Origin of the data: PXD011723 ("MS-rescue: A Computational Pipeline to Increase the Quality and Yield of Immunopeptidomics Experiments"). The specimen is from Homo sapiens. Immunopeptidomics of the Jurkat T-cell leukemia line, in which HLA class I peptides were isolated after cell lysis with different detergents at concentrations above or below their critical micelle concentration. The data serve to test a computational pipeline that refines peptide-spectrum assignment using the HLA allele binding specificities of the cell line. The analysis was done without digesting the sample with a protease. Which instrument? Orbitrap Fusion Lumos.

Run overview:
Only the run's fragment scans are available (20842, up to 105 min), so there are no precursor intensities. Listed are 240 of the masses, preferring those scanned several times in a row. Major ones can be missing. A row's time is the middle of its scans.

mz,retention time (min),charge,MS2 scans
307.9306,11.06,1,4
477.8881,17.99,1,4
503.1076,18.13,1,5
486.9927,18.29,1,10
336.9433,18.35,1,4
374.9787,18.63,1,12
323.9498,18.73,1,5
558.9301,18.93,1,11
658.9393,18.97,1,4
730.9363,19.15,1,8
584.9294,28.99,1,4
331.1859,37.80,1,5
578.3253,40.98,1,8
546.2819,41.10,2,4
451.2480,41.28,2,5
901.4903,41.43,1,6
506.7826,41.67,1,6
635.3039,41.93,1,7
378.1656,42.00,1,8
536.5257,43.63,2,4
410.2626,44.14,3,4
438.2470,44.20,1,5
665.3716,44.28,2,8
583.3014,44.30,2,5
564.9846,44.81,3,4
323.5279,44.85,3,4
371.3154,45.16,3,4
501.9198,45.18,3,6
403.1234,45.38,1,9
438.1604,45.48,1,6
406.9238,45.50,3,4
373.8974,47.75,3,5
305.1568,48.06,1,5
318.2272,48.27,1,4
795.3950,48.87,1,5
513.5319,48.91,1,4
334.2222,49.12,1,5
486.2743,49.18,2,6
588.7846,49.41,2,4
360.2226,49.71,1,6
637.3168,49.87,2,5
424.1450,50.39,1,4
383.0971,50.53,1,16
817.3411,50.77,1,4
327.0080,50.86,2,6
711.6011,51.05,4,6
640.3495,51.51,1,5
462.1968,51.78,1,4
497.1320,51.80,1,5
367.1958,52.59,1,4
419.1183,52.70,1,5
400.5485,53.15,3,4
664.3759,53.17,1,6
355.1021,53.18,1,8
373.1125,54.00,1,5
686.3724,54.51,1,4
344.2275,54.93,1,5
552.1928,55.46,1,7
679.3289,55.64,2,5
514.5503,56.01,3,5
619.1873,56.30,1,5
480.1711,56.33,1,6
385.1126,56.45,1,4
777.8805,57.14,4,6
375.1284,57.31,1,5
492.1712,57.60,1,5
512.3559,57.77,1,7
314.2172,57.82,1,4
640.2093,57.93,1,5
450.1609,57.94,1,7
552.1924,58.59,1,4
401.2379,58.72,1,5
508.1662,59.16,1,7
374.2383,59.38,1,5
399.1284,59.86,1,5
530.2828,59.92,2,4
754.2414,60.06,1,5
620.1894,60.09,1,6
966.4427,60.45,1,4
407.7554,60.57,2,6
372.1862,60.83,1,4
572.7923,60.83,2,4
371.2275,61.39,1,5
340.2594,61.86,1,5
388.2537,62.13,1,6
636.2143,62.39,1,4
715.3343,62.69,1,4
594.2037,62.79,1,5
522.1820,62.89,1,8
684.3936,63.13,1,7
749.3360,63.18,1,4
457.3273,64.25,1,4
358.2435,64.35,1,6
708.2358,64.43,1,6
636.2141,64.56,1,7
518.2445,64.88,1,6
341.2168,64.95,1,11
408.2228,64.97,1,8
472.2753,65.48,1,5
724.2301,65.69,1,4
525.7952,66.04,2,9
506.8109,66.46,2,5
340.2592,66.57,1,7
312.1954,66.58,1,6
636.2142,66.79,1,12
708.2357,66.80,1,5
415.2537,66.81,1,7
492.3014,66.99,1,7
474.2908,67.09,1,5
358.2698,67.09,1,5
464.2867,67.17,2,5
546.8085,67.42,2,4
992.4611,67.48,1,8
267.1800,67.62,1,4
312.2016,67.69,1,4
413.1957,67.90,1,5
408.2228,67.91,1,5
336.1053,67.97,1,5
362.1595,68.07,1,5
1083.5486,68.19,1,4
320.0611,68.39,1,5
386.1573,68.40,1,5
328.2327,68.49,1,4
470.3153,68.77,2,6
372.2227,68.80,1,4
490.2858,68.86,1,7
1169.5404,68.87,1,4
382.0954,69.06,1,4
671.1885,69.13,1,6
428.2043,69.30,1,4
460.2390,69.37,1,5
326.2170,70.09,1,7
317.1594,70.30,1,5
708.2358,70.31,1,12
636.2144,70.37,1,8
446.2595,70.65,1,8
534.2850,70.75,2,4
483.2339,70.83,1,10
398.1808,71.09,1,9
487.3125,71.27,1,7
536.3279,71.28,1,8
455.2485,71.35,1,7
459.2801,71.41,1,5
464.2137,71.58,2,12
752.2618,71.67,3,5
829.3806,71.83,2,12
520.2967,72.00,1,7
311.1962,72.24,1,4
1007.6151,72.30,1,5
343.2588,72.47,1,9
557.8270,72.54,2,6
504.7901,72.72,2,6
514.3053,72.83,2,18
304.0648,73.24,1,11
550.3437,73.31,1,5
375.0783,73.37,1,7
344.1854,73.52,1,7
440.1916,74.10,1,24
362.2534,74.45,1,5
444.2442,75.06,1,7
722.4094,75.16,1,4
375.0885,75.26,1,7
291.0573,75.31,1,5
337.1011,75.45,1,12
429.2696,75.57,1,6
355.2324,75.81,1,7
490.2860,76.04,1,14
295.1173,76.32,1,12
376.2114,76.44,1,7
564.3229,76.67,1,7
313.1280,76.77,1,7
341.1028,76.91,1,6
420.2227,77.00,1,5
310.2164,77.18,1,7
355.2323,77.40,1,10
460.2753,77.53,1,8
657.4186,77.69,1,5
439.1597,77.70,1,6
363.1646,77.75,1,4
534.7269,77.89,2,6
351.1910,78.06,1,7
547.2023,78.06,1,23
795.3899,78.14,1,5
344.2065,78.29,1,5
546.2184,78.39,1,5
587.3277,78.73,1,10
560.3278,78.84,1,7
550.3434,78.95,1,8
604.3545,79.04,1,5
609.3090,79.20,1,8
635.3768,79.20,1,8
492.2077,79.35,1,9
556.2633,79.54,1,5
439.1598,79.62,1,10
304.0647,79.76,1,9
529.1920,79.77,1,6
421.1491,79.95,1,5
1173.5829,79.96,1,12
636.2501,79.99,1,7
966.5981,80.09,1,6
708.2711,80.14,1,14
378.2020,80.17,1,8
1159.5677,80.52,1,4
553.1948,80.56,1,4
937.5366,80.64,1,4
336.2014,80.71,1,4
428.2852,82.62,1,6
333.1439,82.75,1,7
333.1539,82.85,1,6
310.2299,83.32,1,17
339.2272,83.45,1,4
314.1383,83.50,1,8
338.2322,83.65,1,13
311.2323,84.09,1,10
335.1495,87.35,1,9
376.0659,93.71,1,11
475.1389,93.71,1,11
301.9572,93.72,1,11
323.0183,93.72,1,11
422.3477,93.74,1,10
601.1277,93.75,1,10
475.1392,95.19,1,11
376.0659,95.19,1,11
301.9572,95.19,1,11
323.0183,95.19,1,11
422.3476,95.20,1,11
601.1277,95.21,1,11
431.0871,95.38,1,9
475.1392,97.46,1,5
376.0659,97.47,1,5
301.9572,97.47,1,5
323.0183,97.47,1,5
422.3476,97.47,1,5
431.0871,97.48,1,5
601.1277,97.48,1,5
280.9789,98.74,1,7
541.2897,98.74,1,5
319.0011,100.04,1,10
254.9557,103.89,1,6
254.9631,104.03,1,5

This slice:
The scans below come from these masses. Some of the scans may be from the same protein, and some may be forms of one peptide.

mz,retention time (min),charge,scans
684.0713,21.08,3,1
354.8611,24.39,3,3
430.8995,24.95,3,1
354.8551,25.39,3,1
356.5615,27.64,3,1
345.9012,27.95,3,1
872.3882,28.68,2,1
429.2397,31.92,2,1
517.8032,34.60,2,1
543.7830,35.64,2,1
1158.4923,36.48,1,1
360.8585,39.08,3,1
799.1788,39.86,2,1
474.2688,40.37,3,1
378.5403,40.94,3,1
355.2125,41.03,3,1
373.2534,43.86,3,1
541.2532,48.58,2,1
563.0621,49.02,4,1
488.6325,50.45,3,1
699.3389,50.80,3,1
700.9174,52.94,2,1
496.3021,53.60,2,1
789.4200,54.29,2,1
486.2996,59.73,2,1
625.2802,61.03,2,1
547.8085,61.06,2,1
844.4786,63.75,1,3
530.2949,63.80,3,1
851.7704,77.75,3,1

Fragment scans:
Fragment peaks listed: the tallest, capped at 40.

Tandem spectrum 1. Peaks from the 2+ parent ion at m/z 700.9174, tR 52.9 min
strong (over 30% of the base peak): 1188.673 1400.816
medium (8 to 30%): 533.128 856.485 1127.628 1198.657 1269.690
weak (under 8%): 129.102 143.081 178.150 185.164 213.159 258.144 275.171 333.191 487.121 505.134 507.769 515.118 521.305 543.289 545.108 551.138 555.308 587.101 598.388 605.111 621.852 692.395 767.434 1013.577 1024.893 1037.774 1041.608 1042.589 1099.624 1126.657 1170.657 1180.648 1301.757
Top candidate: VLFGKGNSPLLQK (prob. 0.99)
Protein: Activating signal cointegrator 1 complex subunit 2 (ASCC2, Q9H1I8)
Identified fragments: 275.17 = y2, 598.39 = y5, 856.49 = y8, 1041.61 = y10, 521.31 = y10^2+, 1188.67 = y11, 1301.76 = y12, 213.16 = b2, 1013.58 = b10, 1126.66 = b11, 129.10 = y1-H2O, 258.14 = y2-NH3, 1170.66 = y11-H2O, 185.16 = a2, 692.40 = parent-NH3^2+, 1400.82 = parent, 333.19 = internal FGK

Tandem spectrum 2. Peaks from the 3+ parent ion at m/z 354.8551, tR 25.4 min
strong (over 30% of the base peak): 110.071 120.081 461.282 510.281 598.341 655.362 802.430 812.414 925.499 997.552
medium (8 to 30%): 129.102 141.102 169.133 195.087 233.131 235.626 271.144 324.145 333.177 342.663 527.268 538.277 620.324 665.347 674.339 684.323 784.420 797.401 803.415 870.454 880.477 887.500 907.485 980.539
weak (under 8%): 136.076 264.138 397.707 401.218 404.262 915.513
Top candidate: M(+15.99)LFGHGTRK (prob. 0.99)
Protein: Radical S-adenosyl methionine domain-containing protein 1, mitochondrial (RSAD1, Q9HA92)
Identified fragments: 404.26 = y3, 461.28 = y4, 598.34 = y5, 655.36 = y6, 802.43 = y7, 915.51 = y8, 129.10 = y1-H2O, 784.42 = y7-H2O, 401.22 = b4-CH4SO, 538.28 = b5-CH4SO, 233.13 = a2, 195.09 = internal GH, 110.07 = immonium H, 120.08 = immonium F

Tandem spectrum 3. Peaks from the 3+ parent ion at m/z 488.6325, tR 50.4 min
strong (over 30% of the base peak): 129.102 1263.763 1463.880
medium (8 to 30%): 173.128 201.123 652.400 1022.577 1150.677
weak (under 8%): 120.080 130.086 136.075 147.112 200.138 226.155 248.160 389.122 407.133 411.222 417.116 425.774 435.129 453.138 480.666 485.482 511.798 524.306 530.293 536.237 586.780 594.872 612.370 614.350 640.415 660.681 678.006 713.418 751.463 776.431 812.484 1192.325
Top candidate: SLLKGDVVKIYTK (prob. 0.99)
Protein: Guanine nucleotide exchange factor VAV3 (VAV3, Q9UKW4)
Identified fragments: 147.11 = y1, 248.16 = y2, 411.22 = y3, 524.31 = y4, 652.40 = y5, 751.46 = y6, 425.77 = y7^2+, 1022.58 = y9, 511.80 = y9^2+, 1150.68 = y10, 1263.76 = y11, 201.12 = b2, 614.35 = b6, 713.42 = b7, 812.48 = b8, 129.10 = y1-H2O, 130.09 = y1-NH3, 173.13 = a2, 1463.88 = parent, 136.08 = immonium Y

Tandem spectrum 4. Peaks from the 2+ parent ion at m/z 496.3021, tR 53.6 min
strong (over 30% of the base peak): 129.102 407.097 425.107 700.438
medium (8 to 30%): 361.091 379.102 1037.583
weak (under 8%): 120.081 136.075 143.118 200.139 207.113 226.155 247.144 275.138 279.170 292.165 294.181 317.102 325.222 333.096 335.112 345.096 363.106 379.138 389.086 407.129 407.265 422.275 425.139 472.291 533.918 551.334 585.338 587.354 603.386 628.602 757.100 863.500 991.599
Top candidate: KYPPVKFL (prob. 0.99)
Protein: UDP-glucuronic acid decarboxylase 1 (UXS1, Q8NBZ7)
Identified fragments: 279.17 = y2, 407.27 = y3, 603.39 = y5, 700.44 = y6, 863.50 = y7, 292.17 = b2, 585.34 = b5, 275.14 = b2-NH3, 991.60 = parent, 294.18 = internal PPV, 325.22 = internal PVK, 422.28 = internal PPVK, 472.29 = internal PVKF, 120.08 = immonium F, 136.08 = immonium Y

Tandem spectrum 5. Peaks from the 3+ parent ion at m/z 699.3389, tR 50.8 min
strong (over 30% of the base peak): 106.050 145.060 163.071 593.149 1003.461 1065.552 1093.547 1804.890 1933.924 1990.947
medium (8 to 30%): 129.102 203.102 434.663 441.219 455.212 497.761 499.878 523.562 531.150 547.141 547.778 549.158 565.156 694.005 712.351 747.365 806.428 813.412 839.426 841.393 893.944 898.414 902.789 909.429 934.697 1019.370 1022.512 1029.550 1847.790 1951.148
Top candidate: M(+15.99)GHLKYYLAPKIEDEEGS (prob. 0.90)
Protein: Proliferating cell nuclear antigen (PCNA, P12004)
Identified fragments: 106.05 = y1, 163.07 = y2, 1003.46 = y9, 455.21 = b4, 909.43 = b7, 1022.51 = b8, 1093.55 = b9, 1804.89 = b15, 1933.92 = b16, 1990.95 = b17, 145.06 = y2-H2O, 1029.55 = b9-CH4SO, 893.94 = b15-H2O^2+, 1065.55 = a9, 712.35 = internal PKIEDE

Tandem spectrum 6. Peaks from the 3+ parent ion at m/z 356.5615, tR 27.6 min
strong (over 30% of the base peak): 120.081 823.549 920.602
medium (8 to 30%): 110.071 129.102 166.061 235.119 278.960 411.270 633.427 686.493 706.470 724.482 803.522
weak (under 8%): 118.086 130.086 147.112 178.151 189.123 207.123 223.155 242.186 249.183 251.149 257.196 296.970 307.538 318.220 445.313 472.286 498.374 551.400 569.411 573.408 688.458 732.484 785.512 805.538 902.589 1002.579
Top candidate: FPHLKKKAV (prob. 0.99)
Protein: UDP-N-acetylglucosamine--peptide N-acetylglucosaminyltransferase 110 kDa subunit (OGT, O15294)
Identified fragments: 118.09 = y1, 189.12 = y2, 445.31 = y4, 573.41 = y5, 686.49 = y6, 823.55 = y7, 920.60 = y8, 307.54 = y8^3+, 207.12 = internal PH-CO, 223.16 = internal HL-CO, 235.12 = internal PH, 242.19 = internal LK, 251.15 = internal HL, 257.20 = internal KK, 498.37 = internal LKKK, 732.48 = internal PHLKKK, 110.07 = immonium H, 120.08 = immonium F

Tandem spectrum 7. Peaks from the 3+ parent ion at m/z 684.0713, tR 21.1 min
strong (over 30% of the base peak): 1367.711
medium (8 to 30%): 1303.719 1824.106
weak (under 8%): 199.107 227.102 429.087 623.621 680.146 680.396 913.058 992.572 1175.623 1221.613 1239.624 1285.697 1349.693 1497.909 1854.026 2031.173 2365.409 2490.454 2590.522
Top candidate: PEPTKSAPAPKKGSKKAVTK (prob. 0.60); alternatively another sequence or form (prob. 0.40)
Protein: Histone H2B type 1-D (H2BC5, P58876), if the peptide is right
Identified fragments: 1497.91 = y15, 1824.11 = y18, 227.10 = b2, 199.11 = a2

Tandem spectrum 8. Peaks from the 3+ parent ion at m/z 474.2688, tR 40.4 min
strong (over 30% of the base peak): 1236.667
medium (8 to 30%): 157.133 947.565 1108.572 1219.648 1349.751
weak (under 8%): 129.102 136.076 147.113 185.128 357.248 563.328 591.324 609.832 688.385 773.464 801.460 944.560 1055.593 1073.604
Top candidate: AIYETVRDRVAK (prob. 0.90)
Protein: Mitochondrial dicarboxylate carrier (SLC25A10, Q9UBX3)
Identified fragments: 147.11 = y1, 944.56 = y8, 1073.60 = y9, 1236.67 = y10, 1349.75 = y11, 185.13 = b2, 129.10 = y1-H2O, 1055.59 = y9-H2O, 1219.65 = y10-NH3, 609.83 = y10-H2O^2+, 157.13 = a2, 136.08 = immonium Y

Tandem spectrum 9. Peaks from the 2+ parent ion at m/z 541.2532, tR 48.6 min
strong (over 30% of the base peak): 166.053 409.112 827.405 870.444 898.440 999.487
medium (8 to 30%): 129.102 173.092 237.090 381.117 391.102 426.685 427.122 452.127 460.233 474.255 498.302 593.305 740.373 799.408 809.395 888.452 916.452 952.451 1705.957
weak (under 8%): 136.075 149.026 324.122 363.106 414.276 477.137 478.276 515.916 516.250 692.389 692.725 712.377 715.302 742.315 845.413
Top candidate: EPLRDFSAM(+15.99) (prob. 0.99)
Protein: Histone RNA hairpin-binding protein (SLBP, Q14493)
Identified fragments: 166.05 = y1, 237.09 = y2, 324.12 = y3, 742.32 = y6, 952.45 = y8, 845.41 = b7, 916.45 = b8, 173.09 = y2-CH4SO, 478.28 = b4-H2O, 593.31 = b5-H2O, 740.37 = b6-H2O, 827.41 = b7-H2O, 898.44 = b8-H2O, 888.45 = a8

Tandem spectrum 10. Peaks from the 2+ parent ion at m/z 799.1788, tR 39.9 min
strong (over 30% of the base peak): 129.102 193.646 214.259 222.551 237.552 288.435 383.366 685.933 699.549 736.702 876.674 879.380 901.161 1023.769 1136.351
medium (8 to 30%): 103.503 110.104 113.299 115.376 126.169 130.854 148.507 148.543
Top candidate: unidentified

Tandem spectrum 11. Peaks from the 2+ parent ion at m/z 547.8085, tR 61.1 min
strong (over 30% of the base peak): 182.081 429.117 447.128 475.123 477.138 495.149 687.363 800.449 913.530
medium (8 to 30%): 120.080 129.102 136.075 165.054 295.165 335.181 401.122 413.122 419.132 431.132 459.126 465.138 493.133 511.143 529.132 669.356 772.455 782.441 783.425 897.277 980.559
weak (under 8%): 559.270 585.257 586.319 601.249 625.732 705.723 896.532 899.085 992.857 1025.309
Top candidate: KLTDQTLIY (prob. 0.98)
Protein: Lysine-specific demethylase 2A (KDM2A, Q9Y2K7)
Identified fragments: 182.08 = y1, 295.17 = y2, 586.32 = b5, 687.36 = b6, 800.45 = b7, 913.53 = b8, 669.36 = b6-H2O, 335.18 = b6-H2O^2+, 782.44 = b7-H2O, 783.43 = b7-NH3, 772.46 = a7, 136.08 = immonium Y

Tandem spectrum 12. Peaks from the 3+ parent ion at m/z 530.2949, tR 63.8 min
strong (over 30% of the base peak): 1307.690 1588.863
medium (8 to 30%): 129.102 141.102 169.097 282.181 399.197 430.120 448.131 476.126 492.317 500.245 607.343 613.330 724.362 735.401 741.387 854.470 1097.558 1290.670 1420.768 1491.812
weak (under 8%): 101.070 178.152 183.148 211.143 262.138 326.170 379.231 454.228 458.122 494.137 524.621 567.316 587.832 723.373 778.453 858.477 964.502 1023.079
Top candidate: PALPLDQLQITHKD (prob. 0.99)
Protein: Activating signal cointegrator 1 complex subunit 2 (ASCC2, Q9H1I8)
Identified fragments: 262.14 = y2, 399.20 = y3, 500.25 = y4, 613.33 = y5, 741.39 = y6, 854.47 = y7, 1097.56 = y9, 1307.69 = y11, 1420.77 = y12, 1491.81 = y13, 169.10 = b2, 282.18 = b3, 379.23 = b4, 492.32 = b5, 607.34 = b6, 735.40 = b7, 723.37 = y6-H2O, 724.36 = y6-NH3, 1290.67 = y11-NH3, 141.10 = a2, 524.62 = parent-NH3^3+, 1588.86 = parent, 183.15 = internal LP-CO, 211.14 = internal LP, 326.17 = internal PLD, 454.23 = internal PLDQ, 101.07 = immonium Q

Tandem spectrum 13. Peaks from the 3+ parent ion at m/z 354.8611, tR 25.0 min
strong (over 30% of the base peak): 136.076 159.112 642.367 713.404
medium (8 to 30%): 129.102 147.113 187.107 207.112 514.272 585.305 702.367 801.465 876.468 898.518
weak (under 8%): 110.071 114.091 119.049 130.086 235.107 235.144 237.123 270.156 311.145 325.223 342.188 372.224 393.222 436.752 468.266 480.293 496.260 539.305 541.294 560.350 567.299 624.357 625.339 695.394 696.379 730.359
Top candidate: no confident match

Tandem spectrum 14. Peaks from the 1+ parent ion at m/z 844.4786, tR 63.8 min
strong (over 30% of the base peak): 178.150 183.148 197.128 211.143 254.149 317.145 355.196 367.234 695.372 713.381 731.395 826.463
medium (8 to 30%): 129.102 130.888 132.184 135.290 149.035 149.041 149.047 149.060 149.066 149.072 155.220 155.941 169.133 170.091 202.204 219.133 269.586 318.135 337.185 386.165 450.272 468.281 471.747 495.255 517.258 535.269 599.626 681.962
Top candidate: LPVGTGTSL (prob. 0.95)
Protein: Protein TALPID3 (KIAA0586, Q9BVV6)
Identified fragments: 219.13 = y2, 535.27 = y6, 731.40 = y8, 211.14 = b2, 367.23 = b4, 468.28 = b5, 713.38 = b8, 517.26 = y6-H2O, 450.27 = b5-H2O, 695.37 = b8-H2O, 183.15 = a2, 826.46 = parent-H2O, 169.13 = internal PV-CO, 197.13 = internal PV, 254.15 = internal PVG, 317.15 = internal GTGT, 355.20 = internal PVGT

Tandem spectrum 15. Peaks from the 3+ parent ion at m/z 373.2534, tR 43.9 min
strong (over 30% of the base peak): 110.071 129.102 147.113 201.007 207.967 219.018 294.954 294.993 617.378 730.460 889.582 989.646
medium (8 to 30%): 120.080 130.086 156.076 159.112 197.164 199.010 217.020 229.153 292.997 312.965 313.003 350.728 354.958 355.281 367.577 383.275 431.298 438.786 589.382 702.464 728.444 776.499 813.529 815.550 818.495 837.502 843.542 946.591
Top candidate: no reliable match

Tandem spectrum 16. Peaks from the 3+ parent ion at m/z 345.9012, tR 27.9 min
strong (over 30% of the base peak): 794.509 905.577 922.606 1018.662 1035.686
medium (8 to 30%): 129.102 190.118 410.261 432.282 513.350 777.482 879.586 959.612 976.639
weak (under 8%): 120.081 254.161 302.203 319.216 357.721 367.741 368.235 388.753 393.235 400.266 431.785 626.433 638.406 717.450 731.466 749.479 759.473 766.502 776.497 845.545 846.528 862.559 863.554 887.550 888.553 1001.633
Top candidate: RPRLPRKL (prob. 0.99)
Protein: INO80 complex subunit E (INO80E, Q8NBZ0)
Identified fragments: 513.35 = y4, 626.43 = y5, 879.59 = y7, 254.16 = b2, 410.26 = b3, 776.50 = b6, 388.75 = b6^2+, 862.56 = y7-NH3, 431.79 = y7-NH3^2+, 393.24 = b3-NH3, 759.47 = b6-NH3, 1035.69 = parent

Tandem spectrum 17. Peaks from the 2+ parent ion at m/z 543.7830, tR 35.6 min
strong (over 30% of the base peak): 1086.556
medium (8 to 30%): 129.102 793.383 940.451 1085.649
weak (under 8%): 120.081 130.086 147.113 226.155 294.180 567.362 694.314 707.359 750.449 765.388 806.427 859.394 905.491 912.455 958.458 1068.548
Top candidate: SSYREAVFK (prob. 0.90)
Protein: Ubiquitin-like protein 7 (UBL7, Q96S82)
Identified fragments: 147.11 = y1, 294.18 = y2, 694.31 = b6, 793.38 = b7, 940.45 = b8, 129.10 = y1-H2O, 130.09 = y1-NH3, 765.39 = a7, 912.46 = a8, 1086.56 = parent, 120.08 = immonium F

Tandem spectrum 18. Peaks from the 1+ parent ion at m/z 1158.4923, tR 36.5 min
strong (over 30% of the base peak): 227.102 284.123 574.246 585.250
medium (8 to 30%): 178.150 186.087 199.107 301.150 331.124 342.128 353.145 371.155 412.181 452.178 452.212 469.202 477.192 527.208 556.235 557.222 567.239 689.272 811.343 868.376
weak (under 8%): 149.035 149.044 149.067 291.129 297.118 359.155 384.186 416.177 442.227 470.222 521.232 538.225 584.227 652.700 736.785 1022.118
Top candidate: PEGSVDPEGQGS (prob. 0.99)
Protein: Histone-binding protein RBBP4 (RBBP4, Q09028)
Identified fragments: 291.13 = y3, 477.19 = y5, 574.25 = y6, 689.27 = y7, 227.10 = b2, 284.12 = b3, 371.16 = b4, 470.22 = b5, 585.25 = b6, 811.34 = b8, 556.24 = y6-H2O, 557.22 = y6-NH3, 567.24 = b6-H2O, 199.11 = a2, 442.23 = a5, 186.09 = internal GQ, 342.13 = internal DPE, 359.16 = internal GSVD, 412.18 = internal PEGQ, 469.20 = internal PEGQG

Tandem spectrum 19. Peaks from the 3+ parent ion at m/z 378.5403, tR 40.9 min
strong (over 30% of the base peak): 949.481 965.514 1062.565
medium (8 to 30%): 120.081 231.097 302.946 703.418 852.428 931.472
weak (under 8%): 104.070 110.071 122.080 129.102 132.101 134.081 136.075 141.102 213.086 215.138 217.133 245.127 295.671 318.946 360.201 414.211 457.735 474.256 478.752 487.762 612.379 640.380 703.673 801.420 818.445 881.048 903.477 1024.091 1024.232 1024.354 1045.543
Top candidate: APFDRRATSL (prob. 0.95)
Protein: DNA damage-binding protein 2 (DDB2, Q92466)
Identified fragments: 132.10 = y1, 703.42 = y6, 818.45 = y7, 965.51 = y8, 1062.57 = y9, 801.42 = y7-NH3, 474.26 = y8-H2O^2+, 1045.54 = y9-NH3, 141.10 = a2, 217.13 = internal PF-CO, 245.13 = internal PF, 120.08 = immonium F

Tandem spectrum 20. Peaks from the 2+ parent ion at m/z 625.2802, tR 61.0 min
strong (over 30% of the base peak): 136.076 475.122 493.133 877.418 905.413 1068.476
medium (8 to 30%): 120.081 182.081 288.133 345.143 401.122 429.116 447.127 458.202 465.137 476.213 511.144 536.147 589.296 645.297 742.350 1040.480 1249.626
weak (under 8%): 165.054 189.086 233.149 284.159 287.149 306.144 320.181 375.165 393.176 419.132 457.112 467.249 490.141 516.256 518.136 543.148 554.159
Top candidate: FRPDEPYYY (prob. 0.99)
Protein: Kinesin-associated protein 3 (KIFAP3, Q92845)
Identified fragments: 182.08 = y1, 345.14 = y2, 516.26 = b4, 645.30 = b5, 742.35 = b6, 905.41 = b7, 1068.48 = b8, 287.15 = b2-NH3, 877.42 = a7, 1040.48 = a8, 120.08 = immonium F, 136.08 = immonium Y

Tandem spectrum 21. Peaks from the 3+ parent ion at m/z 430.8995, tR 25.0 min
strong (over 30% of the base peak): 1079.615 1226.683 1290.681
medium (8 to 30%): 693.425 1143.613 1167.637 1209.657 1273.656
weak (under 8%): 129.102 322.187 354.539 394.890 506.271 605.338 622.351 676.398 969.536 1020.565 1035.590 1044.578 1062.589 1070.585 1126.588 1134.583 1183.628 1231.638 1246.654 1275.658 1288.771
Top candidate: RTHARVM(+15.99)TRF (prob. 0.90)
Protein: Protein transport protein Sec16A (SEC16A, O15027)
Identified fragments: 322.19 = y2, 1134.58 = y9, 622.35 = b5, 506.27 = y4-CH4SO, 969.54 = y8-CH4SO, 1070.59 = y9-CH4SO, 605.34 = b5-NH3, 1290.68 = parent

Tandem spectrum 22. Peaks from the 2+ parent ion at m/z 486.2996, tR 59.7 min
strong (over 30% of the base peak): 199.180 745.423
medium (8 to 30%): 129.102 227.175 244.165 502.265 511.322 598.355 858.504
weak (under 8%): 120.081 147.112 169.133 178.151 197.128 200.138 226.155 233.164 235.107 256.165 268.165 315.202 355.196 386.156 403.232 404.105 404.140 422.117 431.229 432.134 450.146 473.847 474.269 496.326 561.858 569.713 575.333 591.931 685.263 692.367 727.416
Top candidate: IIFSPVAPK (prob. 0.99)
Protein: UDP-N-acetylglucosamine--peptide N-acetylglucosaminyltransferase 110 kDa subunit (OGT, O15294)
Identified fragments: 147.11 = y1, 244.17 = y2, 315.20 = y3, 511.32 = y5, 256.17 = y5^2+, 598.36 = y6, 745.42 = y7, 858.50 = y8, 227.18 = b2, 129.10 = y1-H2O, 226.16 = y2-H2O, 727.42 = y7-H2O, 199.18 = a2, 169.13 = internal PV-CO, 197.13 = internal PV, 235.11 = internal FS, 268.17 = internal PVA, 355.20 = internal SPVA, 431.23 = internal FSPV, 120.08 = immonium F

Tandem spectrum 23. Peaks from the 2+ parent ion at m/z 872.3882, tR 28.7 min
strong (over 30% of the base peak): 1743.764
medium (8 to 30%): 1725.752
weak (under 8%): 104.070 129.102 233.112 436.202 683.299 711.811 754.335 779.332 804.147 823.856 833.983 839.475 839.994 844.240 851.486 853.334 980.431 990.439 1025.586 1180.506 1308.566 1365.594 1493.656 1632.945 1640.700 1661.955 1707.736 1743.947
Top candidate: no confident match

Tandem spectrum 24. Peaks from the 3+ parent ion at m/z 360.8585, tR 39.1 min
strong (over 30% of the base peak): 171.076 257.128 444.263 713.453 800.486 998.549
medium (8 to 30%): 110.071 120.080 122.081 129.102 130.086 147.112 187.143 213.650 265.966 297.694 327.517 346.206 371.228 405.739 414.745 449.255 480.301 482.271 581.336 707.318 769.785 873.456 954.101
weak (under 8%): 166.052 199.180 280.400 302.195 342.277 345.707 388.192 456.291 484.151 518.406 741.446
Top candidate: RLRAPFSSM(+15.99) (prob. 0.99)
Protein: Deoxyguanosine kinase, mitochondrial (DGUOK, Q16854)
Identified fragments: 166.05 = y1, 213.65 = b3^2+, 297.69 = b5^2+, 741.45 = b6, 371.23 = b6^2+, 414.75 = b7^2+, 480.30 = b4-NH3, 405.74 = b7-H2O^2+, 449.26 = b8-H2O^2+, 713.45 = a6, 120.08 = immonium F

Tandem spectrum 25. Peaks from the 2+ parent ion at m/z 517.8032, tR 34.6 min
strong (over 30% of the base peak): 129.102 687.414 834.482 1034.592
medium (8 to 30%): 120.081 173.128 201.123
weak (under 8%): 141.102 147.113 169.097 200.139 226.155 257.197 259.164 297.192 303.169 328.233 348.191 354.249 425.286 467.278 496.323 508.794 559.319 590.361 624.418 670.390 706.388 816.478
Top candidate: SIFPSSRLK (prob. 0.99)
Protein: Protein lyl-1 (LYL1, P12980)
Identified fragments: 147.11 = y1, 590.36 = y5, 687.41 = y6, 834.48 = y7, 201.12 = b2, 348.19 = b3, 129.10 = y1-H2O, 670.39 = y6-NH3, 816.48 = y7-H2O, 173.13 = a2, 508.79 = parent-H2O^2+, 1034.59 = parent, 120.08 = immonium F

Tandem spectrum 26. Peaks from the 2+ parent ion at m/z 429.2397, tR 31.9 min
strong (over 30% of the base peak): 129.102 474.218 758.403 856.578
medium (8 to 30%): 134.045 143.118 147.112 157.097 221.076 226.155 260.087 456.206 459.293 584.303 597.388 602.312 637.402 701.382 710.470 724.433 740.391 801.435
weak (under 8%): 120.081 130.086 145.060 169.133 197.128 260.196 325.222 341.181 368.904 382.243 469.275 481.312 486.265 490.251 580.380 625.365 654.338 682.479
Top candidate: VGVKPVGSD (prob. 0.99)
Protein: Thioredoxin-like protein 1 (TXNL1, O43396)
Identified fragments: 134.05 = y1, 221.08 = y2, 474.22 = y5, 602.31 = y6, 701.38 = y7, 758.40 = y8, 157.10 = b2, 481.31 = b5, 580.38 = b6, 637.40 = b7, 724.43 = b8, 260.09 = y3-H2O, 456.21 = y5-H2O, 584.30 = y6-H2O, 740.39 = y8-H2O, 129.10 = a2, 145.06 = internal GS, 169.13 = internal PV-CO, 197.13 = internal PV, 226.16 = internal KP, 325.22 = internal VKP, 341.18 = internal PVGS, 382.24 = internal GVKP

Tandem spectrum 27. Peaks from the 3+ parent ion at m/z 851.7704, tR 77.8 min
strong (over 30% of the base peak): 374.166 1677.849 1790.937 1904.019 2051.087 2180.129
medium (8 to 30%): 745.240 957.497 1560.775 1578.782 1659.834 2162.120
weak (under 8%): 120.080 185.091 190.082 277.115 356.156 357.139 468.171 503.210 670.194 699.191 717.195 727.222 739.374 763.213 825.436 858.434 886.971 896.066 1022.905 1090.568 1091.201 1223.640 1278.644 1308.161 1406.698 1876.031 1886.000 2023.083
Top candidate: EDRGITSVVPSHQATVLLFEPSNG (prob. 0.99)
Protein: Ketimine reductase mu-crystallin (CRYM, Q14894)
Identified fragments: 190.08 = y2, 277.12 = y3, 374.17 = y4, 503.21 = y5, 858.43 = b8, 957.50 = b9, 1278.64 = b12, 1406.70 = b13, 739.37 = b14^2+, 1578.78 = b15, 1677.85 = b16, 1790.94 = b17, 1904.02 = b18, 2051.09 = b19, 2180.13 = b20, 1090.57 = b20^2+, 356.16 = y4-H2O, 357.14 = y4-NH3, 1560.78 = b15-H2O, 1659.83 = b16-H2O, 886.97 = b17-H2O^2+, 1886.00 = b18-H2O, 2162.12 = b20-H2O, 1876.03 = a18, 2023.08 = a19, 185.09 = internal PS, 120.08 = immonium F

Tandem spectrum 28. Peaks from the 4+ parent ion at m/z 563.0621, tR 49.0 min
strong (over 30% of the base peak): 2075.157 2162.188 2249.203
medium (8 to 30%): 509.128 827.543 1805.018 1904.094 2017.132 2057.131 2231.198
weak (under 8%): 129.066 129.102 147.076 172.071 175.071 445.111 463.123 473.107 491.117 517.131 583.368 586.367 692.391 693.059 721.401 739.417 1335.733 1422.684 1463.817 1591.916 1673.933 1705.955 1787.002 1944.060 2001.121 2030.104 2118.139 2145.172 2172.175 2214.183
Top candidate: SSGNVVNKKTYEDLKRQGLL (prob. 0.99)
Protein: Splicing factor 3A subunit 3 (SF3A3, Q12874)
Identified fragments: 586.37 = y5, 827.54 = y7, 1335.73 = y11, 1463.82 = y12, 1591.92 = y13, 1705.96 = y14, 1805.02 = y15, 1904.09 = y16, 2075.16 = y18, 692.39 = y18^3+, 2162.19 = y19, 721.40 = y19^3+, 175.07 = b2, 1422.68 = b13, 2118.14 = b19, 1787.00 = y15-H2O, 2001.12 = y17-NH3, 2057.13 = y18-H2O, 2145.17 = y19-NH3, 147.08 = a2, 172.07 = internal GN

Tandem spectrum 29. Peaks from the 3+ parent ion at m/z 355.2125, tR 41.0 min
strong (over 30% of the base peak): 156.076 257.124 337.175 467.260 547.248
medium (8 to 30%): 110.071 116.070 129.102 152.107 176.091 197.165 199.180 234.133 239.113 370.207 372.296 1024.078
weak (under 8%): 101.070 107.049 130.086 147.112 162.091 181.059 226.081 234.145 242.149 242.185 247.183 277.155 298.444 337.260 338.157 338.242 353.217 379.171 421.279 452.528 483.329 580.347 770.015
Top candidate: KILQNPITH (prob. 0.99)
Protein: Centrosome-associated protein ALMS1 (ALMS1, Q8TCU4)
Identified fragments: 156.08 = y1, 257.12 = y2, 370.21 = y3, 467.26 = y4, 234.13 = y4^2+, 242.19 = b2, 483.33 = b4, 239.11 = y2-H2O, 337.26 = b3-H2O, 338.24 = b3-NH3, 580.35 = b5-NH3, 101.07 = immonium Q, 110.07 = immonium H

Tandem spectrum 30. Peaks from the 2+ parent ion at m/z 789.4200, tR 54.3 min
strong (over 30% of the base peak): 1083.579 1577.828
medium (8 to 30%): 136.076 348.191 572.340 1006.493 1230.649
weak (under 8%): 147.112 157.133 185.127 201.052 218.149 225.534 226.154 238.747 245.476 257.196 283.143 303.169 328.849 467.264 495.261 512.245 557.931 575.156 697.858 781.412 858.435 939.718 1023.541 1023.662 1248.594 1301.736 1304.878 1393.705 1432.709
Top candidate: ALYFPKNGDPSGLAK (prob. 0.99)
Protein: Phosphatidate phosphatase LPIN1 (LPIN1, Q14693)
Identified fragments: 147.11 = y1, 218.15 = y2, 572.34 = y6, 858.44 = y9, 1083.58 = y11, 1230.65 = y12, 1393.71 = y13, 185.13 = b2, 348.19 = b3, 495.26 = b4, 1006.49 = b9, 157.13 = a2, 467.26 = a4, 1577.83 = parent, 226.15 = internal PK, 512.25 = internal PKNGD, 136.08 = immonium Y

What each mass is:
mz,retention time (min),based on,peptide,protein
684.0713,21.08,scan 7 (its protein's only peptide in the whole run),PEPTKSAPAPKKGSKKAVTK (uncertain),"H2BC5, if the peptide is right (rests on one peptide)"
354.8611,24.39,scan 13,unknown,-
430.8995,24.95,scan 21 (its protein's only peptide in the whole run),RTHARVM(+15.99)TRF,SEC16A (rests on one peptide)
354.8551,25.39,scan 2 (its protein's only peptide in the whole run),M(+15.99)LFGHGTRK,RSAD1 (rests on one peptide)
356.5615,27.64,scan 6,FPHLKKKAV,OGT
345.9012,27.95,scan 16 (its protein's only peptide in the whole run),RPRLPRKL,INO80E (rests on one peptide)
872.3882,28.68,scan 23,unknown,-
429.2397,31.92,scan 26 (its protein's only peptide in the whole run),VGVKPVGSD,TXNL1 (rests on one peptide)
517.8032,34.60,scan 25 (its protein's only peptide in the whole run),SIFPSSRLK,LYL1 (rests on one peptide)
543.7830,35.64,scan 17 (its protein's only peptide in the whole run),SSYREAVFK,UBL7 (rests on one peptide)
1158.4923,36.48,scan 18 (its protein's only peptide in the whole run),PEGSVDPEGQGS,RBBP4 (rests on one peptide)
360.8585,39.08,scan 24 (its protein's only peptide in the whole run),RLRAPFSSM(+15.99),DGUOK (rests on one peptide)
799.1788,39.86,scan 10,unknown,-
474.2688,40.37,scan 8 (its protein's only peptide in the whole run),AIYETVRDRVAK,SLC25A10 (rests on one peptide)
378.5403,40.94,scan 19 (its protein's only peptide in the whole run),APFDRRATSL,DDB2 (rests on one peptide)
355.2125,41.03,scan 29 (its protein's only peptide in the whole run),KILQNPITH,ALMS1 (rests on one peptide)
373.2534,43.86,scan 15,unknown,-
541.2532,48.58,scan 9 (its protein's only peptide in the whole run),EPLRDFSAM(+15.99),SLBP (rests on one peptide)
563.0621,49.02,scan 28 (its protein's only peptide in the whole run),SSGNVVNKKTYEDLKRQGLL,SF3A3 (rests on one peptide)
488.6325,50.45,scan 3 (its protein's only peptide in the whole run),SLLKGDVVKIYTK,VAV3 (rests on one peptide)
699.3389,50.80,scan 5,M(+15.99)GHLKYYLAPKIEDEEGS,PCNA
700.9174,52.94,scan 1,VLFGKGNSPLLQK,ASCC2
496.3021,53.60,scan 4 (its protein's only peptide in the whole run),KYPPVKFL,UXS1 (rests on one peptide)
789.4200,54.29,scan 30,ALYFPKNGDPSGLAK,LPIN1
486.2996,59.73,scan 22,IIFSPVAPK,OGT
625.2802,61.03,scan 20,FRPDEPYYY,KIFAP3
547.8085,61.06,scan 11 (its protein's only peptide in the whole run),KLTDQTLIY,KDM2A (rests on one peptide)
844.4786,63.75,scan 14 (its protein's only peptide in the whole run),LPVGTGTSL,KIAA0586 (rests on one peptide)
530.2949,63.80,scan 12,PALPLDQLQITHKD,ASCC2
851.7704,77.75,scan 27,EDRGITSVVPSHQATVLLFEPSNG,CRYM

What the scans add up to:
- Scans 1 and 12: 2 peptides of Activating signal cointegrator 1 complex subunit 2 (ASCC2, Q9H1I8). These scans cover residues 2-15 and 166-178 of its 757 residues.
- Scans 6 and 22: 2 peptides of UDP-N-acetylglucosamine--peptide N-acetylglucosaminyltransferase 110 kDa subunit (OGT, O15294). These scans cover residues 712-720 and 900-908 of its 1046 residues.